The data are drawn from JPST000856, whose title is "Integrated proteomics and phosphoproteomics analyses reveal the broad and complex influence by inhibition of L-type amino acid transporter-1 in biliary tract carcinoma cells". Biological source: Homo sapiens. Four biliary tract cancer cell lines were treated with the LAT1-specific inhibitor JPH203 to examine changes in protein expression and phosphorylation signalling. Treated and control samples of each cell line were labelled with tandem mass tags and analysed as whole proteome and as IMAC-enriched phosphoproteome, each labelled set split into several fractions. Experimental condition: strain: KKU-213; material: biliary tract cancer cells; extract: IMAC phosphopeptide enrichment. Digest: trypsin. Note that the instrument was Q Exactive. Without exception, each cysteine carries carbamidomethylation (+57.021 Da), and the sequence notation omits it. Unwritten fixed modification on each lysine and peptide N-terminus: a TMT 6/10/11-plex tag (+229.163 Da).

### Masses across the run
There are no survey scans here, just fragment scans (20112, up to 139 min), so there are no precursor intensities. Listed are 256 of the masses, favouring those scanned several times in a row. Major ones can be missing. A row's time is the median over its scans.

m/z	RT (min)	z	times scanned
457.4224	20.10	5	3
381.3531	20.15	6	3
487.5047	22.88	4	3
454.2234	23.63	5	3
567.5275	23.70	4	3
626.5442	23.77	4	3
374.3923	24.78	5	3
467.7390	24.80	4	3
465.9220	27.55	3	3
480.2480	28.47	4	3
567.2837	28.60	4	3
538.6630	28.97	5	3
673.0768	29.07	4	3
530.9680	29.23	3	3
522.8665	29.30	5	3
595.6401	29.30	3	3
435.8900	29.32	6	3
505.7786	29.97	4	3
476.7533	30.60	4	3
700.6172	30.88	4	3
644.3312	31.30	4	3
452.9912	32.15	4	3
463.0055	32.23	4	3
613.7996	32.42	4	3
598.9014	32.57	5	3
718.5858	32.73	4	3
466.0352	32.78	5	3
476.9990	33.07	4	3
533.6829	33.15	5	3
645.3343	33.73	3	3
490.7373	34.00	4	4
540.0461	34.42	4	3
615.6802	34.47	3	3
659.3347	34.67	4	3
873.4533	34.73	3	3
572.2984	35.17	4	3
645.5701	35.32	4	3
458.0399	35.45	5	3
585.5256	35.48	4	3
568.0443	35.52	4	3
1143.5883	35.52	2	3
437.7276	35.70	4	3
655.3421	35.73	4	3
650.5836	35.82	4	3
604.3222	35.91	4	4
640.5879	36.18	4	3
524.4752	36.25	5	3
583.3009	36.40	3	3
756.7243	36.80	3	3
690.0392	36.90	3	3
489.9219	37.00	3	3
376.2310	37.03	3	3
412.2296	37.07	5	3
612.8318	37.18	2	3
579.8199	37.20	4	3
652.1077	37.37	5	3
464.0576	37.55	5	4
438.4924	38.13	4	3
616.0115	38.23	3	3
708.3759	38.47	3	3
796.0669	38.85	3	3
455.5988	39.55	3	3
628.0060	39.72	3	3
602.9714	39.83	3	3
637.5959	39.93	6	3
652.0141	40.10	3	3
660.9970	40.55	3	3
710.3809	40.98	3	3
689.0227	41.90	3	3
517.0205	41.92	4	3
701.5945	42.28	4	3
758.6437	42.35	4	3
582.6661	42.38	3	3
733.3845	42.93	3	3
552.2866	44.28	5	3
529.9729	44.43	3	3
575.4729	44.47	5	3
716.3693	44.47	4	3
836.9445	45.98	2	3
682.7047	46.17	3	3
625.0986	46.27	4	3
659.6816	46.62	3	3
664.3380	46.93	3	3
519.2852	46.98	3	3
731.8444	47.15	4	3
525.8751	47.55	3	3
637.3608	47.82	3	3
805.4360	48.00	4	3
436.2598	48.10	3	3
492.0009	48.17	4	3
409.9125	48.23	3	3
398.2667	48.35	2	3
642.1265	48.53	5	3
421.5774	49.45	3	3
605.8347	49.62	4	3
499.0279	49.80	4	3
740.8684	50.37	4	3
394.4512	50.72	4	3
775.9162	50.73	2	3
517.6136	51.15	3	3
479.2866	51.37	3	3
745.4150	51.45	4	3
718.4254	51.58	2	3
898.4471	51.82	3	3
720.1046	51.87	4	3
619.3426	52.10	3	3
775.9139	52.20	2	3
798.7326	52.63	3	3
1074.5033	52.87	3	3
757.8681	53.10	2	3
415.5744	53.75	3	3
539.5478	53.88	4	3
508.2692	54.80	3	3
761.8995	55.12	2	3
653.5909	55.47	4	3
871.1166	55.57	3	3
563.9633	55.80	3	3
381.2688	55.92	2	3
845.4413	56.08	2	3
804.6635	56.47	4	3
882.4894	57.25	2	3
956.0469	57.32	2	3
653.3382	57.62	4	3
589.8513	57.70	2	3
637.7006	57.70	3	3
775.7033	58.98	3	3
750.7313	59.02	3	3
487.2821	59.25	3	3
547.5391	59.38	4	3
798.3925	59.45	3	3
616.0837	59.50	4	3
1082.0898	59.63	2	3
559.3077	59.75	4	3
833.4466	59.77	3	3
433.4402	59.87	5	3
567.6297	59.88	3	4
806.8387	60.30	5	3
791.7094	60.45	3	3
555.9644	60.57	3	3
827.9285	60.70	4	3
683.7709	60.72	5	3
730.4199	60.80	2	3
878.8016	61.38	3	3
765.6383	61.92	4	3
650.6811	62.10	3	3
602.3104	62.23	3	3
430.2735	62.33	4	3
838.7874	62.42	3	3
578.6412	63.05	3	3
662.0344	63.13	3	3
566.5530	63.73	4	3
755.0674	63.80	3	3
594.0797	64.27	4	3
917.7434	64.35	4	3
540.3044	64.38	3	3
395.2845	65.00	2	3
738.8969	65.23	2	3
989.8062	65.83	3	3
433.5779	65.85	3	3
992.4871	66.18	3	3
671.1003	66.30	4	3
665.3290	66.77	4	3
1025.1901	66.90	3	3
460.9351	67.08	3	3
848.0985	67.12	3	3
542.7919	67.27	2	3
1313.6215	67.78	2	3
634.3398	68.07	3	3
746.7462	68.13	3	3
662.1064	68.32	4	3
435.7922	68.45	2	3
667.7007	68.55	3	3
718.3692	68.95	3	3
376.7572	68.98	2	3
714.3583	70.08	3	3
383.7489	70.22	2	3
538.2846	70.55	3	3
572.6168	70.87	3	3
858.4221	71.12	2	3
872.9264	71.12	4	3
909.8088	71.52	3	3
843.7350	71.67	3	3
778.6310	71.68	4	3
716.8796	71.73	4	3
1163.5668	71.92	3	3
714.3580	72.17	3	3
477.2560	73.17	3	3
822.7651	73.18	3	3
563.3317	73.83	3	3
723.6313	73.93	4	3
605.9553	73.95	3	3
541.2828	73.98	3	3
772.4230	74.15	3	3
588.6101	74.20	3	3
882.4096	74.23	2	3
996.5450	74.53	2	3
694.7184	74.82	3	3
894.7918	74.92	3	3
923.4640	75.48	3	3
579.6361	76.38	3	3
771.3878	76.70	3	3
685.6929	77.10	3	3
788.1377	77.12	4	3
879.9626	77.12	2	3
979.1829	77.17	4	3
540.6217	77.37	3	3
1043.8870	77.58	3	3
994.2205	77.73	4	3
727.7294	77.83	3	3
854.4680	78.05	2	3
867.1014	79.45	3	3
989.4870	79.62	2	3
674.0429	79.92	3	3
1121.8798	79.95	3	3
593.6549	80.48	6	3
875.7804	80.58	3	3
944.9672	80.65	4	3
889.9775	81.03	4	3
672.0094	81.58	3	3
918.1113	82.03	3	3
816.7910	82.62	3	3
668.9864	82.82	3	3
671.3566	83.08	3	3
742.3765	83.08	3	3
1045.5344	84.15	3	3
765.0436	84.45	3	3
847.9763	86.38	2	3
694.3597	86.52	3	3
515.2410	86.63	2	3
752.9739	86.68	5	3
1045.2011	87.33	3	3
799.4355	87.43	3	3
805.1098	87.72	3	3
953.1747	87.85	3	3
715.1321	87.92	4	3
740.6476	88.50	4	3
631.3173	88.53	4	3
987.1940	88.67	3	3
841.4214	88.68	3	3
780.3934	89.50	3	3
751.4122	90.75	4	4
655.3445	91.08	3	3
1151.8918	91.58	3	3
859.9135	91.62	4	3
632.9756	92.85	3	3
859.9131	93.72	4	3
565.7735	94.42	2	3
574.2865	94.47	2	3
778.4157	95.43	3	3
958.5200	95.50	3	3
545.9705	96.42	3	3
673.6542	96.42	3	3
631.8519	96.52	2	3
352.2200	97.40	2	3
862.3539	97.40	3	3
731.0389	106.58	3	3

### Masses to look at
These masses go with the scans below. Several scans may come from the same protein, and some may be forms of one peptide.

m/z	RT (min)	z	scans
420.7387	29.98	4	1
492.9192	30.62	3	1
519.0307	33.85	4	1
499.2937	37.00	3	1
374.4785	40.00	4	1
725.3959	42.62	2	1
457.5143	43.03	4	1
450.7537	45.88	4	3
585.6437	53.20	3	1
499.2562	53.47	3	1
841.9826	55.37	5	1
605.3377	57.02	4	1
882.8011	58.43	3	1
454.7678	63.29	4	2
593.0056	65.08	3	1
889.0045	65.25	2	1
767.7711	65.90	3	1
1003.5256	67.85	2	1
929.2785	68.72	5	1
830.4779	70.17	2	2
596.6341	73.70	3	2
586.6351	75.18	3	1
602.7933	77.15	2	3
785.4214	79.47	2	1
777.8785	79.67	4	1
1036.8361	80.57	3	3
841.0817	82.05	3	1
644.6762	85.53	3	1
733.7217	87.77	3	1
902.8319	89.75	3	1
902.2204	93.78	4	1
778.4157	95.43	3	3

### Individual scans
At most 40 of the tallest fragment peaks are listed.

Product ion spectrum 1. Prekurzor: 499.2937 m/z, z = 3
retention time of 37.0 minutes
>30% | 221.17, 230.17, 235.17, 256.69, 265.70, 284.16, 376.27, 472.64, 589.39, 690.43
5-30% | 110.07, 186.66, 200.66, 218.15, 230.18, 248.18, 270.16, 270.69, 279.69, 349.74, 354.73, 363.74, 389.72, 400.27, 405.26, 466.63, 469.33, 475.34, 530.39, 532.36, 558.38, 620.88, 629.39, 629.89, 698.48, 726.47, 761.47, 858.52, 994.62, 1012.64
Fragment matches:
376.27  y1
475.34  y2
690.43  y4
589.39  b3
230.17  whole tag
Proposed peptides:
  FVLCGTNVK (confidence 95%)
Source protein: Signal transducer and activator of transcription 4 (STAT4, Q14765)

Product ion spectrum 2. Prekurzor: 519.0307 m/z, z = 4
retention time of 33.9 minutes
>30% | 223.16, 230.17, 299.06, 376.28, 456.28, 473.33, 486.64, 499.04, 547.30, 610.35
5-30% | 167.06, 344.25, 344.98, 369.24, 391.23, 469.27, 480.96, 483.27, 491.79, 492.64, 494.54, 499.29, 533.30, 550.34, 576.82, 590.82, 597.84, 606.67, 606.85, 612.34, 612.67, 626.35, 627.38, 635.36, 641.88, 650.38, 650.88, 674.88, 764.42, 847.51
Fragment matches:
376.28  y1
473.33  y2
627.38  b4
391.23  b6^2
483.27  b8^2
547.30  b9^2
590.82  b10^2
597.84  y9-H3PO4^2
626.35  y10-H3PO4^2
674.88  y11-H3PO4^2
456.28  b2-NH3
610.35  b4-NH3
764.42  b6-NH3
494.54  parent-H3PO4^4
230.17  whole tag
Proposed peptides:
  RSPGPGPSQSPRS(+79.97)PK (confidence 95%)
Source protein: Calmodulin-regulated spectrin-associated protein 3 (CAMSAP3, Q9P1Y5)

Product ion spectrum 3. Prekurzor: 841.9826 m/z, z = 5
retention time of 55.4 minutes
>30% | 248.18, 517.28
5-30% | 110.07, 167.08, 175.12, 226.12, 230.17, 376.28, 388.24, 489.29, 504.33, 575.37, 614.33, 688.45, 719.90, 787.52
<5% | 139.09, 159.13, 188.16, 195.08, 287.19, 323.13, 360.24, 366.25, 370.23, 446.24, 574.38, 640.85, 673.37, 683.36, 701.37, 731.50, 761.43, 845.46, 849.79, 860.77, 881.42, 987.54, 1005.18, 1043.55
Fragment matches: no assignments
Proposed peptides: no peptide assigned

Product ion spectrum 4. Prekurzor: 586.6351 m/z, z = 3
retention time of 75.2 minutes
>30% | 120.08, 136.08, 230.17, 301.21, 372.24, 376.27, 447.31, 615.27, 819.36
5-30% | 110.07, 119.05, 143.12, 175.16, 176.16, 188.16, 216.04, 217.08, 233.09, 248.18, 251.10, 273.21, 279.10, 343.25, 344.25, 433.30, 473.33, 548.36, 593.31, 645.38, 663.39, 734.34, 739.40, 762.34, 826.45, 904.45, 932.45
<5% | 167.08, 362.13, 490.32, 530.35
Fragment matches:
376.27  y1
447.31  y2
548.36  y3
663.39  y4
826.45  y5
301.21  b1
372.24  b2
615.27  b3
762.34  b4
819.36  b5
932.45  b6
530.35  y3-H2O
645.38  y4-H2O
273.21  a1
344.25  a2
734.34  a4
904.45  a6
217.08  int DT
251.10  int YD-CO
279.10  int YD
120.08  immonium F
136.08  immonium Y
216.04  immonium Y(ph)
230.17  whole tag
Proposed peptides:
  AAY(+79.97)FGIYDTAK (confidence 99%)
Source protein: ADP/ATP translocase 2 (SLC25A5, P05141)

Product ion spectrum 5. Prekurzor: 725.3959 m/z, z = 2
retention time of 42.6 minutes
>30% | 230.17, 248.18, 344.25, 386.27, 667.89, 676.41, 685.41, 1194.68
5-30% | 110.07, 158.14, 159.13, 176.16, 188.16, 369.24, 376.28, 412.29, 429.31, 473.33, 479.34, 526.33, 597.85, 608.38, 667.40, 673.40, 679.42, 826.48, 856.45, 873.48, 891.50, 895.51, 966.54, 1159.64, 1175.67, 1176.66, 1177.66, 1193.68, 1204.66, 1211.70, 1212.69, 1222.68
Fragment matches: no assignments
Proposed peptides: no peptide assigned

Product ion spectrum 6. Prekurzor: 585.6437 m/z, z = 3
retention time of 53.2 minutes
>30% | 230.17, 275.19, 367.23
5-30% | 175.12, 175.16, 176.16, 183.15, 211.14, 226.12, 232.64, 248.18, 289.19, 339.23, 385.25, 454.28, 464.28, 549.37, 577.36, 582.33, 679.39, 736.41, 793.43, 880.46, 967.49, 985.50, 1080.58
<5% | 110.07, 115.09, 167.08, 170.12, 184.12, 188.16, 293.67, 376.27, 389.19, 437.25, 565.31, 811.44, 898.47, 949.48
Fragment matches:
175.12  y1
385.25  y3
389.19  y6^2
367.23  b1
184.12  b1^2
464.28  b2
232.64  b2^2
577.36  b3
289.19  b3^2
454.28  y4-H3PO4
582.33  y5-H3PO4
679.39  y6-H3PO4
736.41  y7-H3PO4
793.43  y8-H3PO4
880.46  y9-H3PO4
967.49  y10-H3PO4
1080.58  y11-H3PO4
339.23  a1
549.37  a3
183.15  int PL-CO
211.14  int PL
226.12  int PQ
110.07  immonium H
230.17  whole tag
Proposed peptides:
  HPLLSSGGPQS(+79.97)PLR (confidence 99%)
Source protein: Calmodulin-regulated spectrin-associated protein 3 (CAMSAP3, Q9P1Y5)

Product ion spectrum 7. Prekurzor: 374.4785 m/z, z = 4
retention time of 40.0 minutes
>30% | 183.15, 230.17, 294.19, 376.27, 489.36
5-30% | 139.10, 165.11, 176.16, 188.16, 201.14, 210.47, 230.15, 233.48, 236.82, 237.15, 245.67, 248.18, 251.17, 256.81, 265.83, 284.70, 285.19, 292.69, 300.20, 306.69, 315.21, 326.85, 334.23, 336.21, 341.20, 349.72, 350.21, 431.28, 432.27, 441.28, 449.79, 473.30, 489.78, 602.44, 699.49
Fragment matches:
376.27  y1
489.36  y2
602.44  y3
699.49  y4
473.30  b2
237.15  b2^2
315.21  b3^2
210.47  b3^3
306.69  b3-NH3^2
349.72  b4-H3PO4^2
230.17  whole tag
Proposed peptides:
  SRRS(+79.97)PLLK (confidence 99%)
Source protein: Kinesin-like protein KIF20A (KIF20A, O95235)

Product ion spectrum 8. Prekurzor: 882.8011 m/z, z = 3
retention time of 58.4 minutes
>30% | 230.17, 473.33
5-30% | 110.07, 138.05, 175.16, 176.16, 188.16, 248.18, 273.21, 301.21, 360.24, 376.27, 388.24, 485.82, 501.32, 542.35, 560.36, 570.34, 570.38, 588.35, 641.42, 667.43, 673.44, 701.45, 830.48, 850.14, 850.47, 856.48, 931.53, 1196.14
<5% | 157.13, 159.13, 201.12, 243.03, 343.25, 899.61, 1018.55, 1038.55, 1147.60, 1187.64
Fragment matches:
376.27  y1
473.33  y2
301.21  b1
388.24  b2
501.32  b3
588.35  b4
701.45  b5
830.48  b6
931.53  b7
1018.55  b8
1147.60  b9
542.35  y3-H3PO4
899.61  y4-H3PO4
485.82  y5-H3PO4^2
570.34  b4-H2O
1038.55  b16-H3PO4^2
273.21  a1
360.24  a2
560.36  a4
673.44  a5
850.14  parent-H3PO4^3
201.12  int SL
230.17  whole tag
850.47  parent-H3PO4^3 M+1
Proposed peptides:
  ASLSLETSESSQEAKS(+79.97)PK (confidence 90%)
Source protein: Inositol hexakisphosphate kinase 1 (IP6K1, Q92551)

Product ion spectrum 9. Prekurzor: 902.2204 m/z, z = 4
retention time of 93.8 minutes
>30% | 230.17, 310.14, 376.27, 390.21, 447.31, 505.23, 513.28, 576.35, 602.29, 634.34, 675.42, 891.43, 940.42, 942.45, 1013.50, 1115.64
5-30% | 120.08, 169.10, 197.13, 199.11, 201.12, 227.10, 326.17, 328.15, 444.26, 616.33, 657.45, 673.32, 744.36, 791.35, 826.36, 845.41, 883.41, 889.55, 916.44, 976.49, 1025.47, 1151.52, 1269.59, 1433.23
Fragment matches:
376.27  y1
447.31  y2
576.35  y3
675.42  y4
889.55  y6
1115.64  y8
444.26  b2
1151.52  b8
826.36  b13^2
940.42  b15^2
1025.47  b17^2
513.28  b3-H3PO4
891.43  b15-H3PO4^2
976.49  b17-H3PO4^2
199.11  int TP
227.10  int EP
310.14  int TEP-H2O
328.15  int TEP
230.17  whole tag
Proposed peptides:
  VDS(+79.97)PGRTEPCTAALDLGVQLTPETLVEAK (confidence 90%)
Source protein: Trinucleotide repeat-containing gene 18 protein (TNRC18, O15417)

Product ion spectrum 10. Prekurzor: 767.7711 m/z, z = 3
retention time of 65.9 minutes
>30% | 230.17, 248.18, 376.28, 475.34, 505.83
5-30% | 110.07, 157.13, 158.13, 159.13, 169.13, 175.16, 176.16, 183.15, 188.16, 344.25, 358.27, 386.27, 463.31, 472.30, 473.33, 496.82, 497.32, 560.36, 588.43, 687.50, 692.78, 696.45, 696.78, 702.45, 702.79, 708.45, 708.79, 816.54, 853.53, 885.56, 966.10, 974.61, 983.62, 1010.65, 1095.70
Fragment matches:
376.28  y1
475.34  y2
588.43  y3
687.50  y4
344.25  y4^2
816.54  y5
386.27  b1
885.56  y6-H3PO4
1095.70  y8-H3PO4
1010.65  b5-H3PO4
505.83  b5-H3PO4^2
230.17  whole tag
Proposed peptides:
  RKPST(+79.97)PLS(+79.97)EVIVK (confidence 95%)
Source protein: DNA topoisomerase 2-binding protein 1 (TOPBP1, Q92547)

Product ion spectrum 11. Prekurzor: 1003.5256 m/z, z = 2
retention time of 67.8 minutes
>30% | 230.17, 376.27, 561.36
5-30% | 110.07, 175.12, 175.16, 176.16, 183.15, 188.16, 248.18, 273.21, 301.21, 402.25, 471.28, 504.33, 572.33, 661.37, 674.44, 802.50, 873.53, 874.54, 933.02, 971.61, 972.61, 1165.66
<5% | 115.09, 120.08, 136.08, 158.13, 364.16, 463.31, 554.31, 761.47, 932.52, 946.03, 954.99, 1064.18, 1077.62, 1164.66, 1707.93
Fragment matches:
376.27  y1
504.33  y2
561.36  y3
674.44  y4
802.50  y6
873.53  y7
1077.62  y9
1164.66  y10
301.21  b1
402.25  b2
661.37  b5
471.28  b3-H2O
572.33  b4-H2O
273.21  a1
120.08  immonium F
230.17  whole tag
Proposed peptides:
  ATSTAT(+79.97)SGFAGAIGQK (confidence 75%)
  ATS(+79.97)TATSGFAGAIGQK (confidence 10%)
  ATST(+79.97)ATSGFAGAIGQK (confidence 5%)
These differ only in where the modification sits.
Source protein: Peroxisomal multifunctional enzyme type 2 (HSD17B4, P51659)

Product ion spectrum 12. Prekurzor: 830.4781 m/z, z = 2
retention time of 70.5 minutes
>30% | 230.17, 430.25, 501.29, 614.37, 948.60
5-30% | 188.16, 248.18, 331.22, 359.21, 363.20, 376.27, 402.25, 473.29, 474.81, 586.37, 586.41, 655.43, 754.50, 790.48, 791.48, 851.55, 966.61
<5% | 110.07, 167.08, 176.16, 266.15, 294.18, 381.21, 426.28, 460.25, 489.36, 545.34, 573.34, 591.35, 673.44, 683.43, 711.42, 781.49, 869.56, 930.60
Fragment matches:
376.27  y1
489.36  y2
586.41  y3
359.21  b1
430.25  b2
501.29  b3
614.37  b4
711.42  b5
655.43  y4-H3PO4
754.50  y5-H3PO4
851.55  y6-H3PO4
426.28  y6-H3PO4^2
948.60  y7-H3PO4
474.81  y7-H3PO4^2
331.22  a1
402.25  a2
473.29  a3
586.37  a4
683.43  a5
781.49  parent-H3PO4^2
294.18  int PPV
230.17  whole tag
Proposed peptides:
  EAALPPVS(+79.97)PLK (confidence 99%)
Source protein: Eukaryotic translation initiation factor 4 gamma 1 (EIF4G1, Q04637)

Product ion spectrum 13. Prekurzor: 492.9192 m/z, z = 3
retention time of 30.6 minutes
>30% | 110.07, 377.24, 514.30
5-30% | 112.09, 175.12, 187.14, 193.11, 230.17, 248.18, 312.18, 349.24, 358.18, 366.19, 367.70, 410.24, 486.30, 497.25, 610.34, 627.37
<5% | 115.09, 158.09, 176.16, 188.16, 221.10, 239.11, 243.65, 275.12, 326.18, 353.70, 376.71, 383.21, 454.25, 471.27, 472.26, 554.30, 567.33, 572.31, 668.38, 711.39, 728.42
Fragment matches:
175.12  y1
377.24  b1
514.30  b2
326.18  b3^2
376.71  b4^2
158.09  y1-NH3
627.37  y6-H3PO4
728.42  y7-H3PO4
367.70  b4-H2O^2
349.24  a1
486.30  a2
221.10  int HT-H2O
239.11  int HT
275.12  int HH
110.07  immonium H
112.09  immonium R-NH3
230.17  whole tag
Proposed peptides:
  FHHTIGGS(+79.97)RR (confidence 90%)
  FHHT(+79.97)IGGSRR (confidence 10%)
These differ only in where the modification sits.
Source protein: Large ribosomal subunit protein eL15 (RPL15, P61313)

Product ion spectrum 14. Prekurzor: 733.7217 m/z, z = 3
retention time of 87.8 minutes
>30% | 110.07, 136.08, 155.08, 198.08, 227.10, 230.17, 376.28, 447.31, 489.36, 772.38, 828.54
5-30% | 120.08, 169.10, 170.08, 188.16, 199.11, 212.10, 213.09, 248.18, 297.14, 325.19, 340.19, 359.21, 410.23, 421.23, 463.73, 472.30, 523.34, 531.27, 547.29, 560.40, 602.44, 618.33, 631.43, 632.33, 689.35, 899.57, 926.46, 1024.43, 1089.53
Fragment matches:
376.28  y1
489.36  y2
602.44  y3
828.54  y5
899.57  y6
359.21  b1
472.30  b2
632.33  b3
689.35  b4
1024.43  b7
772.38  b5-H3PO4
926.46  b7-H3PO4
1089.53  b8-H3PO4
155.08  int PG
169.10  int AP
199.11  int PE-CO
227.10  int PE
340.19  int PEI
136.08  immonium Y
230.17  whole tag
Proposed peptides:
  ELCGT(+79.97)PGYLAPEILK (confidence 99%)
Source protein: Phosphorylase b kinase gamma catalytic chain, liver/testis isoform (PHKG2, P15735)

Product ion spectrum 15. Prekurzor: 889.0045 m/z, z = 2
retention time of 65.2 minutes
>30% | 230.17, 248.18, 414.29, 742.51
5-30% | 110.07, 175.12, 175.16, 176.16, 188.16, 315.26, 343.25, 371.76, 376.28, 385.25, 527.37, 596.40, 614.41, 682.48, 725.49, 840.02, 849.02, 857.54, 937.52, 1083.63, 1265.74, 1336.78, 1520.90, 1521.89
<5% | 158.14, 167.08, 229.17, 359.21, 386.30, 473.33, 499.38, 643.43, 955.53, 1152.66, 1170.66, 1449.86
Fragment matches:
175.12  y1
385.25  y3
742.51  y4
857.54  y5
1083.63  y7
343.25  b1
414.29  b2
527.37  b3
725.49  y4-NH3
1152.66  y8-H3PO4
1265.74  y9-H3PO4
1336.78  y10-H3PO4
596.40  b4-H3PO4
937.52  b7-H3PO4
315.26  a1
386.30  a2
499.38  a3
840.02  parent-H3PO4^2
230.17  whole tag
Proposed peptides:
  LALS(+79.97)PEDKPIR (confidence 99%)
Source protein: Trinucleotide repeat-containing gene 18 protein (TNRC18, O15417)

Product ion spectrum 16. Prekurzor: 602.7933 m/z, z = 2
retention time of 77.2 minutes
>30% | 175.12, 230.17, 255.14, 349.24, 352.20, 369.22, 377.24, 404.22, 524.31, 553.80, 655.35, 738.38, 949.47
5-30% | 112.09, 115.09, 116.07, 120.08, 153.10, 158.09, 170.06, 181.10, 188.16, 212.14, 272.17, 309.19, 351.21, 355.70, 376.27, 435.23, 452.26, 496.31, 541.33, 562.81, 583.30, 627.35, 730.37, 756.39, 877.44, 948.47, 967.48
Fragment matches:
175.12  y1
272.17  y2
369.22  y3
377.24  b1
524.31  b2
655.35  b3
158.09  y1-NH3
255.14  y2-NH3
351.21  y3-H2O
352.20  y3-NH3
452.26  y4-H3PO4
583.30  y5-H3PO4
730.37  y6-H3PO4
738.38  b4-H3PO4
349.24  a1
496.31  a2
627.35  a3
553.80  parent-H3PO4^2
112.09  immonium R-NH3
120.08  immonium F
230.17  whole tag
Proposed peptides:
  FFMT(+79.97)PPR (confidence 99%)
Source protein: Protein lin-9 homolog (LIN9, Q5TKA1)

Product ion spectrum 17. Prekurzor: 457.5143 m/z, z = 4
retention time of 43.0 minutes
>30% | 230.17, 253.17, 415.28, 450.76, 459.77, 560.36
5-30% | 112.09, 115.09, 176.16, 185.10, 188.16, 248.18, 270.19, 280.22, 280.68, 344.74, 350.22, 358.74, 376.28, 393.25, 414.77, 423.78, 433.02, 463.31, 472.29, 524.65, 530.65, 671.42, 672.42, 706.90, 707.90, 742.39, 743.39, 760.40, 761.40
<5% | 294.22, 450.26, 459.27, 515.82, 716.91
Fragment matches:
376.28  y1
463.31  y2
560.36  y3
280.68  y3^2
415.28  y5^2
294.22  b1^2
358.74  b2^2
393.25  b3-H3PO4^2
450.76  b4-H3PO4^2
433.02  parent-H3PO4^4
270.19  int IR
112.09  immonium R-NH3
230.17  whole tag
Proposed peptides:
  KES(+79.97)DIRPSK (confidence 99%)
Source protein: [F-actin]-monooxygenase MICAL2 (MICAL2, O94851)

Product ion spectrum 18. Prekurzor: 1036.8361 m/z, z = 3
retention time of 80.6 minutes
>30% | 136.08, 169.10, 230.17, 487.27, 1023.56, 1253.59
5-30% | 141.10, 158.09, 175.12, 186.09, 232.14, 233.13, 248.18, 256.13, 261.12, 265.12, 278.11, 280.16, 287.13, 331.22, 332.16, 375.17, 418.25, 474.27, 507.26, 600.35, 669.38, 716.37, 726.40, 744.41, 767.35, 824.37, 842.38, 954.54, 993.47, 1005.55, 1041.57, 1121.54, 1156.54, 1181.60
Fragment matches:
175.12  y1
232.14  y2
474.27  y4
716.37  y6
993.47  y8
1156.54  y9
1253.59  y10
331.22  b1
418.25  b2
842.38  b6
158.09  y1-NH3
487.27  b3-H3PO4
600.35  b4-H3PO4
767.35  b5-H2O
744.41  b6-H3PO4
824.37  b6-H2O
954.54  b8-H3PO4
1041.57  b9-H3PO4
1121.54  b9-H2O
141.10  int PA-CO
169.10  int PA
186.09  int GQ
233.13  int PY-CO
256.13  int SPA
261.12  int PY
265.12  int YT
278.11  int YN
287.13  int TGQ
332.16  int PAY
375.17  int PYN
136.08  immonium Y
230.17  whole tag
Proposed peptides:
  TSS(+79.97)ISGPLSPAYTGQVPYNYNQLEGR (confidence 90%)
  TS(+79.97)SISGPLSPAYTGQVPYNYNQLEGR (confidence 5%)
These differ only in where the modification sits.
Source protein: Isoform 2 of Spectrin beta chain, non-erythrocytic 1 (SPTBN1, Q01082-3)

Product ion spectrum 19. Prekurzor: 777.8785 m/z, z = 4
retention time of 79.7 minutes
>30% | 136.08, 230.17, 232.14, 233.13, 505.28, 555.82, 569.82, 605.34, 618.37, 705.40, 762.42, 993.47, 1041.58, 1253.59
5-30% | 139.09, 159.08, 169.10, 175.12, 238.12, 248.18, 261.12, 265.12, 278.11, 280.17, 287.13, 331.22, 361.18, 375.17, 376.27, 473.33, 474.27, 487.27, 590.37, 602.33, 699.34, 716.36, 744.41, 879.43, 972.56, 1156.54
The same neutral mass as scan 18, in a different charge state. A modification may sit on another residue here, which would move the fragments between the two sites. Recurring here: that scan's b1, y1, y2, y4, y6, y8, y9 and y10.
Fragment matches:
175.12  y1
232.14  y2
361.18  y3
474.27  y4
602.33  y5
716.36  y6
879.43  y7
993.47  y8
1156.54  y9
1253.59  y10
331.22  b1
505.28  b3
618.37  b4
705.40  b5
762.42  b6
972.56  b8
699.34  y6-NH3
487.27  b3-H2O
744.41  b6-H2O
1041.58  b9-H3PO4
590.37  a4
159.08  int TG
169.10  int PA
233.13  int PY-CO
261.12  int PY
265.12  int YT
278.11  int YN
287.13  int TGQ
375.17  int PYN
136.08  immonium Y
230.17  whole tag
Proposed peptides:
  TSSISGPLS(+79.97)PAYTGQVPYNYNQLEGR (confidence 99%)
Source protein: Isoform 2 of Spectrin beta chain, non-erythrocytic 1 (SPTBN1, Q01082-3)

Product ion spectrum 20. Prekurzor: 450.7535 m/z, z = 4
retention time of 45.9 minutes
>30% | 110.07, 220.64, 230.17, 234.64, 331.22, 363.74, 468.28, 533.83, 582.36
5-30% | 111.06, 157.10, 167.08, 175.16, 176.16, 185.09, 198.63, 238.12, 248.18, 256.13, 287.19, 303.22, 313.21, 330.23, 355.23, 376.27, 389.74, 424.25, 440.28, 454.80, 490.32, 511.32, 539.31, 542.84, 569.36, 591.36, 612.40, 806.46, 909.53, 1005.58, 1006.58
Fragment matches:
376.27  y1
363.74  y4^2
331.22  b1
468.28  b2
234.64  b2^2
539.31  b3
612.40  y3-NH3
355.23  y4-NH3^2
454.80  y6-H3PO4^2
490.32  y7-H3PO4^2
533.83  y8-H3PO4^2
582.36  y9-H3PO4^2
303.22  a1
440.28  a2
511.32  a3
157.10  int PS-CO
167.08  int PS-H2O
185.09  int PS
238.12  int APS-H2O
256.13  int APS
110.07  immonium H
230.17  whole tag
Proposed peptides:
  THAPSALS(+79.97)PPRK (confidence 99%)
Source protein: Trinucleotide repeat-containing gene 18 protein (TNRC18, O15417)

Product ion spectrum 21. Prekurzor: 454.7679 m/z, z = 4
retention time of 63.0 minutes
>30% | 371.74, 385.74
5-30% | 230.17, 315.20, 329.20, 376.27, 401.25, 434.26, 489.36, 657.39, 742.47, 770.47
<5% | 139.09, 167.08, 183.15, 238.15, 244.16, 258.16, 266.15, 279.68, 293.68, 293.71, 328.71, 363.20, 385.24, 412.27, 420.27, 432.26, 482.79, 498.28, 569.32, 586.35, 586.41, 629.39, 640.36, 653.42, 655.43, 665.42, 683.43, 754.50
Against scan 12, this peptide measures about 156.10 Da heavier. The peaks in common include that scan's y1, y2 and y3. Moved by the same mass: scan 12's b2 to 586.35 (b3 here), b3 to 657.39 (b4 here), b4 to 770.47 (b5 here).
Fragment matches:
376.27  y1
489.36  y2
586.41  y3
293.71  y3^2
258.16  b2^2
586.35  b3
293.68  b3^2
657.39  b4
329.20  b4^2
770.47  b5
385.74  b5^2
434.26  b6^2
482.79  b7^2
655.43  y4-H3PO4
754.50  y5-H3PO4
498.28  b2-NH3
569.32  b3-NH3
640.36  b4-NH3
629.39  a4
742.47  a5
230.17  whole tag
Proposed peptides:
  REAALPPVS(+79.97)PLK (confidence 99%)
Source protein: Eukaryotic translation initiation factor 4 gamma 1 (EIF4G1, Q04637)

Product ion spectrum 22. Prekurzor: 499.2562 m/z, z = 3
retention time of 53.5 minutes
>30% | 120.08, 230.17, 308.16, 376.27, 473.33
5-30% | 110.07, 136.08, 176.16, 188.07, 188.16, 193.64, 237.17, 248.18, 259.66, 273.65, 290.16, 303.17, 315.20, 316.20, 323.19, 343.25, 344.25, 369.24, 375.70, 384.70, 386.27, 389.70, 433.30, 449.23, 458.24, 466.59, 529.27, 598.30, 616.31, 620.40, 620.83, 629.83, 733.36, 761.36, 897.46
Fragment matches:
376.27  y1
473.33  y2
237.17  y2^2
620.40  y3
386.27  b1
193.64  b1^2
273.65  b2^2
529.27  b2-NH3
308.16  b3-H3PO4^2
389.70  b4-H3PO4^2
466.59  parent-H3PO4^3
120.08  immonium F
136.08  immonium Y
230.17  whole tag
Proposed peptides:
  RCS(+79.97)YFPK (confidence 98%)
Source protein: Isoform 3 of Malate dehydrogenase, cytoplasmic (MDH1, P40925-3)

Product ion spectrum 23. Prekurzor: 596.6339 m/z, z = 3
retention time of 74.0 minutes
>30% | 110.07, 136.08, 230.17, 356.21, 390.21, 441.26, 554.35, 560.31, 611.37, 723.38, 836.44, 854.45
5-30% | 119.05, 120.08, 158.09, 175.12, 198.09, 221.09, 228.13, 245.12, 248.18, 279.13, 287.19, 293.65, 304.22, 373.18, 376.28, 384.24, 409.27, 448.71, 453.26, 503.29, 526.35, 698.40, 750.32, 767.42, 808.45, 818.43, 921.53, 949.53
Fragment matches:
175.12  y1
390.21  y4
503.29  y5
560.31  y6
723.38  y7
384.24  b2
441.26  b3
554.35  b4
611.37  b5
698.40  b6
158.09  y1-NH3
245.12  y2-NH3
373.18  y4-NH3
767.42  b7-H3PO4
854.45  b8-H3PO4
526.35  a4
221.09  int YG
228.13  int GGL
136.08  immonium Y
230.17  whole tag
Proposed peptides:
  PGGLGSS(+79.97)SLYGLGASR (confidence 90%)

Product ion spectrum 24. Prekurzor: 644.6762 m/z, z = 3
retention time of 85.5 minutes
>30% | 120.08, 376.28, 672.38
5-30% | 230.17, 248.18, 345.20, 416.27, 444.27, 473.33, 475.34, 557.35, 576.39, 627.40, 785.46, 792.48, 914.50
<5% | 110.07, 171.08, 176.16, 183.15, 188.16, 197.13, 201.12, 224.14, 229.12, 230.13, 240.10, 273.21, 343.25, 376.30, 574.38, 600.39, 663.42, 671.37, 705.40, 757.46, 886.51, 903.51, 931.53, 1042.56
Fragment matches:
376.28  y1
475.34  y2
576.39  y3
345.20  b1
444.27  b2
557.35  b3
672.38  b4
785.46  b5
914.50  b6
1042.56  b7
792.48  y5-H3PO4
416.27  a2
757.46  a5
886.51  a6
201.12  int TV
229.12  int LD
120.08  immonium F
230.17  whole tag
Proposed peptides:
  DVLDIEQFS(+79.97)TVK (confidence 98%)
Source protein: G protein-coupled receptor kinase 5 (GRK5, P34947) (or a close relative)

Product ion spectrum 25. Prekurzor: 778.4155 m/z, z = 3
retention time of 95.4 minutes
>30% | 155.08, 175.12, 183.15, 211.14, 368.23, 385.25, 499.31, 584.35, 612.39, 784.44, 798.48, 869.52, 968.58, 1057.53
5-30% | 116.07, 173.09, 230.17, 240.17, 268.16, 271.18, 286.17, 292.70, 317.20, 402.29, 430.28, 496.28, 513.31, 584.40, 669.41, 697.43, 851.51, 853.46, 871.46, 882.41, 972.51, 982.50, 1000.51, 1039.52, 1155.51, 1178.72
Fragment matches:
175.12  y1
385.25  y3
513.31  y4
584.35  y5
697.43  y6
798.48  y7
869.52  y8
968.58  y9
1178.72  y11
317.20  b1
430.28  b2
882.41  b6
1155.51  b9
271.18  y2-NH3
368.23  y3-NH3
496.28  y4-NH3
851.51  y8-H2O
499.31  b3-H3PO4
612.39  b4-H3PO4
669.41  b5-H3PO4
784.44  b6-H3PO4
871.46  b7-H3PO4
1000.51  b8-H3PO4
1057.53  b9-H3PO4
402.29  a2
155.08  int GP
173.09  int AT
183.15  int PI-CO
211.14  int PI
268.16  int GPI
286.17  int ATL
230.17  whole tag
Proposed peptides:
  SIS(+79.97)LGDSEGPIVATLAQPLR (confidence 99%)
Source protein: WD repeat-containing protein 62 (WDR62, O43379)

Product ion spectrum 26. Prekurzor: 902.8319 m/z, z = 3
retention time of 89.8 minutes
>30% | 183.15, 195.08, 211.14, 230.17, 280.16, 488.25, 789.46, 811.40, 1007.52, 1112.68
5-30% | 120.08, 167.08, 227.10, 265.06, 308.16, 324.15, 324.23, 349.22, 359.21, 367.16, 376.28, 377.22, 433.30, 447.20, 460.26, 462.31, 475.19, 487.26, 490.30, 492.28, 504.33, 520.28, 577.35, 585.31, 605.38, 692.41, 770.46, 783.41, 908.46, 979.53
Fragment matches:
376.28  y1
433.30  y2
504.33  y3
605.38  y4
692.41  y5
789.46  y6
1112.68  y9
359.21  b1
488.25  b2
585.31  b3
811.40  b5
908.46  b6
1007.52  b7
460.26  a2
783.41  a5
979.53  a7
183.15  int PI-CO
211.14  int PI
227.10  int EP
265.06  int PS(+79.97)
324.15  int EPP
324.23  int PII
475.19  int PS(+79.97)PI
520.28  int PPEPV
230.17  whole tag
Proposed peptides:
  EEPPEPVPS(+79.97)PIIPILPSTAGK (confidence 99%)
Source protein: Histone-lysine N-methyltransferase 2C (KMT2C, Q8NEZ4)

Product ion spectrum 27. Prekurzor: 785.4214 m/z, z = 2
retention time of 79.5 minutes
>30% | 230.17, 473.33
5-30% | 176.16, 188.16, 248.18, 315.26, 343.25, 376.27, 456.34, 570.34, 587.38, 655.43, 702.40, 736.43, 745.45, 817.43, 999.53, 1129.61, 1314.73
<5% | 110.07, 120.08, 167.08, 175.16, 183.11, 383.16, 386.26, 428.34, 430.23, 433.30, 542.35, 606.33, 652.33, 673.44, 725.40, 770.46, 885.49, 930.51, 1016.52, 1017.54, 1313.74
Fragment matches:
376.27  y1
473.33  y2
343.25  b1
456.34  b2
587.38  b3
702.40  b4
817.43  b5
930.51  b6
542.35  y3-H3PO4
655.43  y4-H3PO4
770.46  y5-H3PO4
885.49  y6-H3PO4
1016.52  y7-H3PO4
1129.61  y8-H3PO4
999.53  b7-H3PO4
315.26  a1
428.34  a2
736.43  parent-H3PO4^2
230.17  whole tag
Proposed peptides:
  ILMDDLS(+79.97)PK (confidence 99%)
Source protein: PABIR family member 2 (PABIR2, Q7Z309)

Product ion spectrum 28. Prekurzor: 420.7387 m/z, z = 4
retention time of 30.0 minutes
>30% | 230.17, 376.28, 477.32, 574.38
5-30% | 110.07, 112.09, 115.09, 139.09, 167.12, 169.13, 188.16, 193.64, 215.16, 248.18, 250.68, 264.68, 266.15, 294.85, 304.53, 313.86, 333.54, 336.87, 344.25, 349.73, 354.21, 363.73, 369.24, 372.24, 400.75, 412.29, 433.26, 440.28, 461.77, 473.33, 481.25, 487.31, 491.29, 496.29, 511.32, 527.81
Fragment matches:
376.28  y1
477.32  y2
574.38  y3
193.64  b1^2
264.68  b3^2
363.73  b5^2
294.85  b6^3
313.86  b7^3
527.81  y8-H3PO4^2
440.28  b2-NH3
511.32  b3-NH3
433.26  b6-NH3^2
461.77  b7-NH3^2
112.09  immonium R-NH3
230.17  whole tag
Proposed peptides:
  RAAPTRGS(+79.97)PTK (confidence 95%)
Source protein: ZZ-type zinc finger-containing protein 3 (ZZZ3, Q8IYH5)

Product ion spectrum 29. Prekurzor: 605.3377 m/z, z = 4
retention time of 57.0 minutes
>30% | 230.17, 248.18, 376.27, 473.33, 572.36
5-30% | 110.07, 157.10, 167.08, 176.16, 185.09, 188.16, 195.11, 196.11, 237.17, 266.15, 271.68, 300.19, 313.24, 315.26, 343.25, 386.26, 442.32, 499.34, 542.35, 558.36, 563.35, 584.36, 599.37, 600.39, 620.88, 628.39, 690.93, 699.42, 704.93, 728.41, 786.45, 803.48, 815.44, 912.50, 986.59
Fragment matches:
376.27  y1
473.33  y2
237.17  y2^2
343.25  b1
442.32  b2
499.34  b3
628.39  b4
699.42  b5
786.45  b6
572.36  b7^2
620.88  b8^2
704.93  b10^2
542.35  y3-H3PO4
271.68  y3-H3PO4^2
599.37  y4-H3PO4
300.19  y4-H3PO4^2
728.41  y5-H3PO4
815.44  y6-H3PO4
912.50  y7-H3PO4
563.35  b7-H2O^2
315.26  a1
157.10  int VG
167.08  int PS-H2O
185.09  int PS
195.11  int PP
266.15  int PPA
230.17  whole tag
Proposed peptides:
  LVGEASKPPAPSEGS(+79.97)PK (confidence 99%)
Source protein: Calmodulin-regulated spectrin-associated protein 3 (CAMSAP3, Q9P1Y5)

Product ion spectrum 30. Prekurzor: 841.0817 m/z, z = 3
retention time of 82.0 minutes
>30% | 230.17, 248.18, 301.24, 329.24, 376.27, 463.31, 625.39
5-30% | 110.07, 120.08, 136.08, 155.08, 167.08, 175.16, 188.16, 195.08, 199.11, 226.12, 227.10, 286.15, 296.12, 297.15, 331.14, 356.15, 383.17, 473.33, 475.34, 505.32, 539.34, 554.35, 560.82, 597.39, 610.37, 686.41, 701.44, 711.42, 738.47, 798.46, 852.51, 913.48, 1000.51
Fragment matches:
376.27  y1
463.31  y2
610.37  y3
711.42  y4
798.46  y5
913.48  y6
1000.51  y7
329.24  b1
554.35  b3
625.39  b4
738.47  b5
852.51  b6
301.24  a1
597.39  a4
199.11  int PE-CO
226.12  int PQ
227.10  int PE
297.15  int PQA
356.15  int PEE
120.08  immonium F
230.17  whole tag
Proposed peptides:
  VPQALNFS(+79.97)PEESDSTFSK (confidence 99%)
Source protein: G2 and S phase-expressed protein 1 (GTSE1, Q9NYZ3)

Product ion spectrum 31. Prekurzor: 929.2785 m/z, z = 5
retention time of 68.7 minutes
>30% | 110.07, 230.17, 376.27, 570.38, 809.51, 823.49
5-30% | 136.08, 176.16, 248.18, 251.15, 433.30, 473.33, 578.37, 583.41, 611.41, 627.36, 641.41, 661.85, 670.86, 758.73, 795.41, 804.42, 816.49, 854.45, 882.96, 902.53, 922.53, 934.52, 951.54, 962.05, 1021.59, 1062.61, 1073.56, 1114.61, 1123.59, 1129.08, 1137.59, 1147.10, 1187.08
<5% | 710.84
Fragment matches:
376.27  y1
473.33  y2
570.38  y3
641.41  y4
809.51  y6
1021.59  y8
816.49  y12^2
962.05  y14^2
670.86  b10-H3PO4^2
710.84  b10-H2O^2
251.15  int HI
611.41  int PVGK
627.36  int GKPD
823.49  int PVGKPD
110.07  immonium H
136.08  immonium Y
230.17  whole tag
Proposed peptides:
  LS(+79.97)RGSIDREDGS(+79.97)LQGPIGNQHIYQPVGKPDPAAPPK (confidence 35%)
  LSRGS(+79.97)IDREDGS(+79.97)LQGPIGNQHIYQPVGKPDPAAPPK (confidence 25%)
  LS(+79.97)RGS(+79.97)IDREDGSLQGPIGNQHIYQPVGKPDPAAPPK (confidence 20%)
  another sequence or form (confidence 20%)
These differ only in where the modification sits.
Source protein: Focal adhesion kinase 1 (PTK2, Q05397)

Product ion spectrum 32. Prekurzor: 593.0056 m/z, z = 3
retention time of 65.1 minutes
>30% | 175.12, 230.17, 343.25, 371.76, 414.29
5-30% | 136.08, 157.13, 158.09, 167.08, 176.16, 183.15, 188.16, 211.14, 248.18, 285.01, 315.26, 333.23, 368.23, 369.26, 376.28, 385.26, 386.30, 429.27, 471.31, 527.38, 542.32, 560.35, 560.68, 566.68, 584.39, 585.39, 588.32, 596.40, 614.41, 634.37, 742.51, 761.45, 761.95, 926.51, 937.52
Same neutral mass as scan 15, in a different charge state and at about the same time. Shared peaks include that scan's b1, b2, b3, y1, y3 and y4.
Fragment matches:
175.12  y1
385.26  y3
742.51  y4
371.76  y4^2
429.27  y5^2
542.32  y7^2
343.25  b1
414.29  b2
527.38  b3
158.09  y1-NH3
368.23  y3-NH3
596.40  b4-H3PO4
937.52  b7-H3PO4
315.26  a1
386.30  a2
560.35  parent-H3PO4^3
183.15  int PI-CO
211.14  int PI
230.17  whole tag
Proposed peptides:
  LALS(+79.97)PEDKPIR (confidence 99%)
Source protein: Trinucleotide repeat-containing gene 18 protein (TNRC18, O15417)

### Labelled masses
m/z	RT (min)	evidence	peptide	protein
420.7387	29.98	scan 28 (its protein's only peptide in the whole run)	RAAPTRGS(+79.97)PTK	ZZZ3 (rests on one peptide)
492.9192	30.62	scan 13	FHHTIGGS(+79.97)RR (site uncertain)	RPL15
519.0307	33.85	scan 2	RSPGPGPSQSPRS(+79.97)PK	CAMSAP3
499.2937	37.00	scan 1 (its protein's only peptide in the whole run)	FVLCGTNVK	STAT4 (rests on one peptide)
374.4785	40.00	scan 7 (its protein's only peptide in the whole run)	SRRS(+79.97)PLLK	KIF20A (rests on one peptide)
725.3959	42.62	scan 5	unknown	-
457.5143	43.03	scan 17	KES(+79.97)DIRPSK	MICAL2
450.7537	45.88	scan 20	THAPSALS(+79.97)PPRK	TNRC18
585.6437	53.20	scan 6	HPLLSSGGPQS(+79.97)PLR	CAMSAP3
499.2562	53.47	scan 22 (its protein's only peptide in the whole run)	RCS(+79.97)YFPK	MDH1 (rests on one peptide)
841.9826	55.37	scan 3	unknown	-
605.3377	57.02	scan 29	LVGEASKPPAPSEGS(+79.97)PK	CAMSAP3
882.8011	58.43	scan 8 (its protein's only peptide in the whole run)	ASLSLETSESSQEAKS(+79.97)PK	IP6K1 (rests on one peptide)
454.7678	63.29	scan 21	REAALPPVS(+79.97)PLK	EIF4G1
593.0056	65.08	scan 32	LALS(+79.97)PEDKPIR	TNRC18
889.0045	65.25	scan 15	LALS(+79.97)PEDKPIR	TNRC18
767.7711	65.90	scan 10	RKPST(+79.97)PLS(+79.97)EVIVK	TOPBP1
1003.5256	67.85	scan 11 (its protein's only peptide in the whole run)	ATSTAT(+79.97)SGFAGAIGQK (site uncertain)	HSD17B4 (rests on one peptide)
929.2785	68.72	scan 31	LS(+79.97)RGSIDREDGS(+79.97)LQGPIGNQHIYQPVGKPDPAAPPK (site uncertain)	PTK2
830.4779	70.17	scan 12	EAALPPVS(+79.97)PLK	EIF4G1
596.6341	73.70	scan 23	PGGLGSS(+79.97)SLYGLGASR	-
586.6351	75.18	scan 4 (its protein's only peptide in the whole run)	AAY(+79.97)FGIYDTAK	SLC25A5 (rests on one peptide)
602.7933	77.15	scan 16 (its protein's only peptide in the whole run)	FFMT(+79.97)PPR	LIN9 (rests on one peptide)
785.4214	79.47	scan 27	ILMDDLS(+79.97)PK	PABIR2
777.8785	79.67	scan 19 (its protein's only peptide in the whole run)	TSSISGPLS(+79.97)PAYTGQVPYNYNQLEGR	SPTBN1 (rests on one peptide)
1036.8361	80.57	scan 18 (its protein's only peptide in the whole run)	TSS(+79.97)ISGPLSPAYTGQVPYNYNQLEGR (site uncertain)	SPTBN1 (rests on one peptide)
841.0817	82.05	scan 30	VPQALNFS(+79.97)PEESDSTFSK	GTSE1
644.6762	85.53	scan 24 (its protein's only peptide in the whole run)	DVLDIEQFS(+79.97)TVK	GRK5 (or a close relative) (rests on one peptide)
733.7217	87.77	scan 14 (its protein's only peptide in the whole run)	ELCGT(+79.97)PGYLAPEILK	PHKG2 (rests on one peptide)
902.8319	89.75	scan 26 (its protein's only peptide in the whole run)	EEPPEPVPS(+79.97)PIIPILPSTAGK	KMT2C (rests on one peptide)
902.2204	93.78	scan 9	VDS(+79.97)PGRTEPCTAALDLGVQLTPETLVEAK	TNRC18
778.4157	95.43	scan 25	SIS(+79.97)LGDSEGPIVATLAQPLR	WDR62

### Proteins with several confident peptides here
- Scans 2, 6 and 29: 3 peptides of Calmodulin-regulated spectrin-associated protein 3 (CAMSAP3, Q9P1Y5). These scans cover residues 358-371, 533-549 and 768-782 of its 1249 residues.
- Scans 9, 15, 20 and 32: 3 peptides of Trinucleotide repeat-containing gene 18 protein (TNRC18, O15417). These scans cover residues 1124-1134, 1230-1258 and 1533-1544 of its 2968 residues.
- Scans 12 and 21: 2 peptides of Eukaryotic translation initiation factor 4 gamma 1 (EIF4G1, Q04637). These scans cover residues 1223-1234 of its 1599 residues.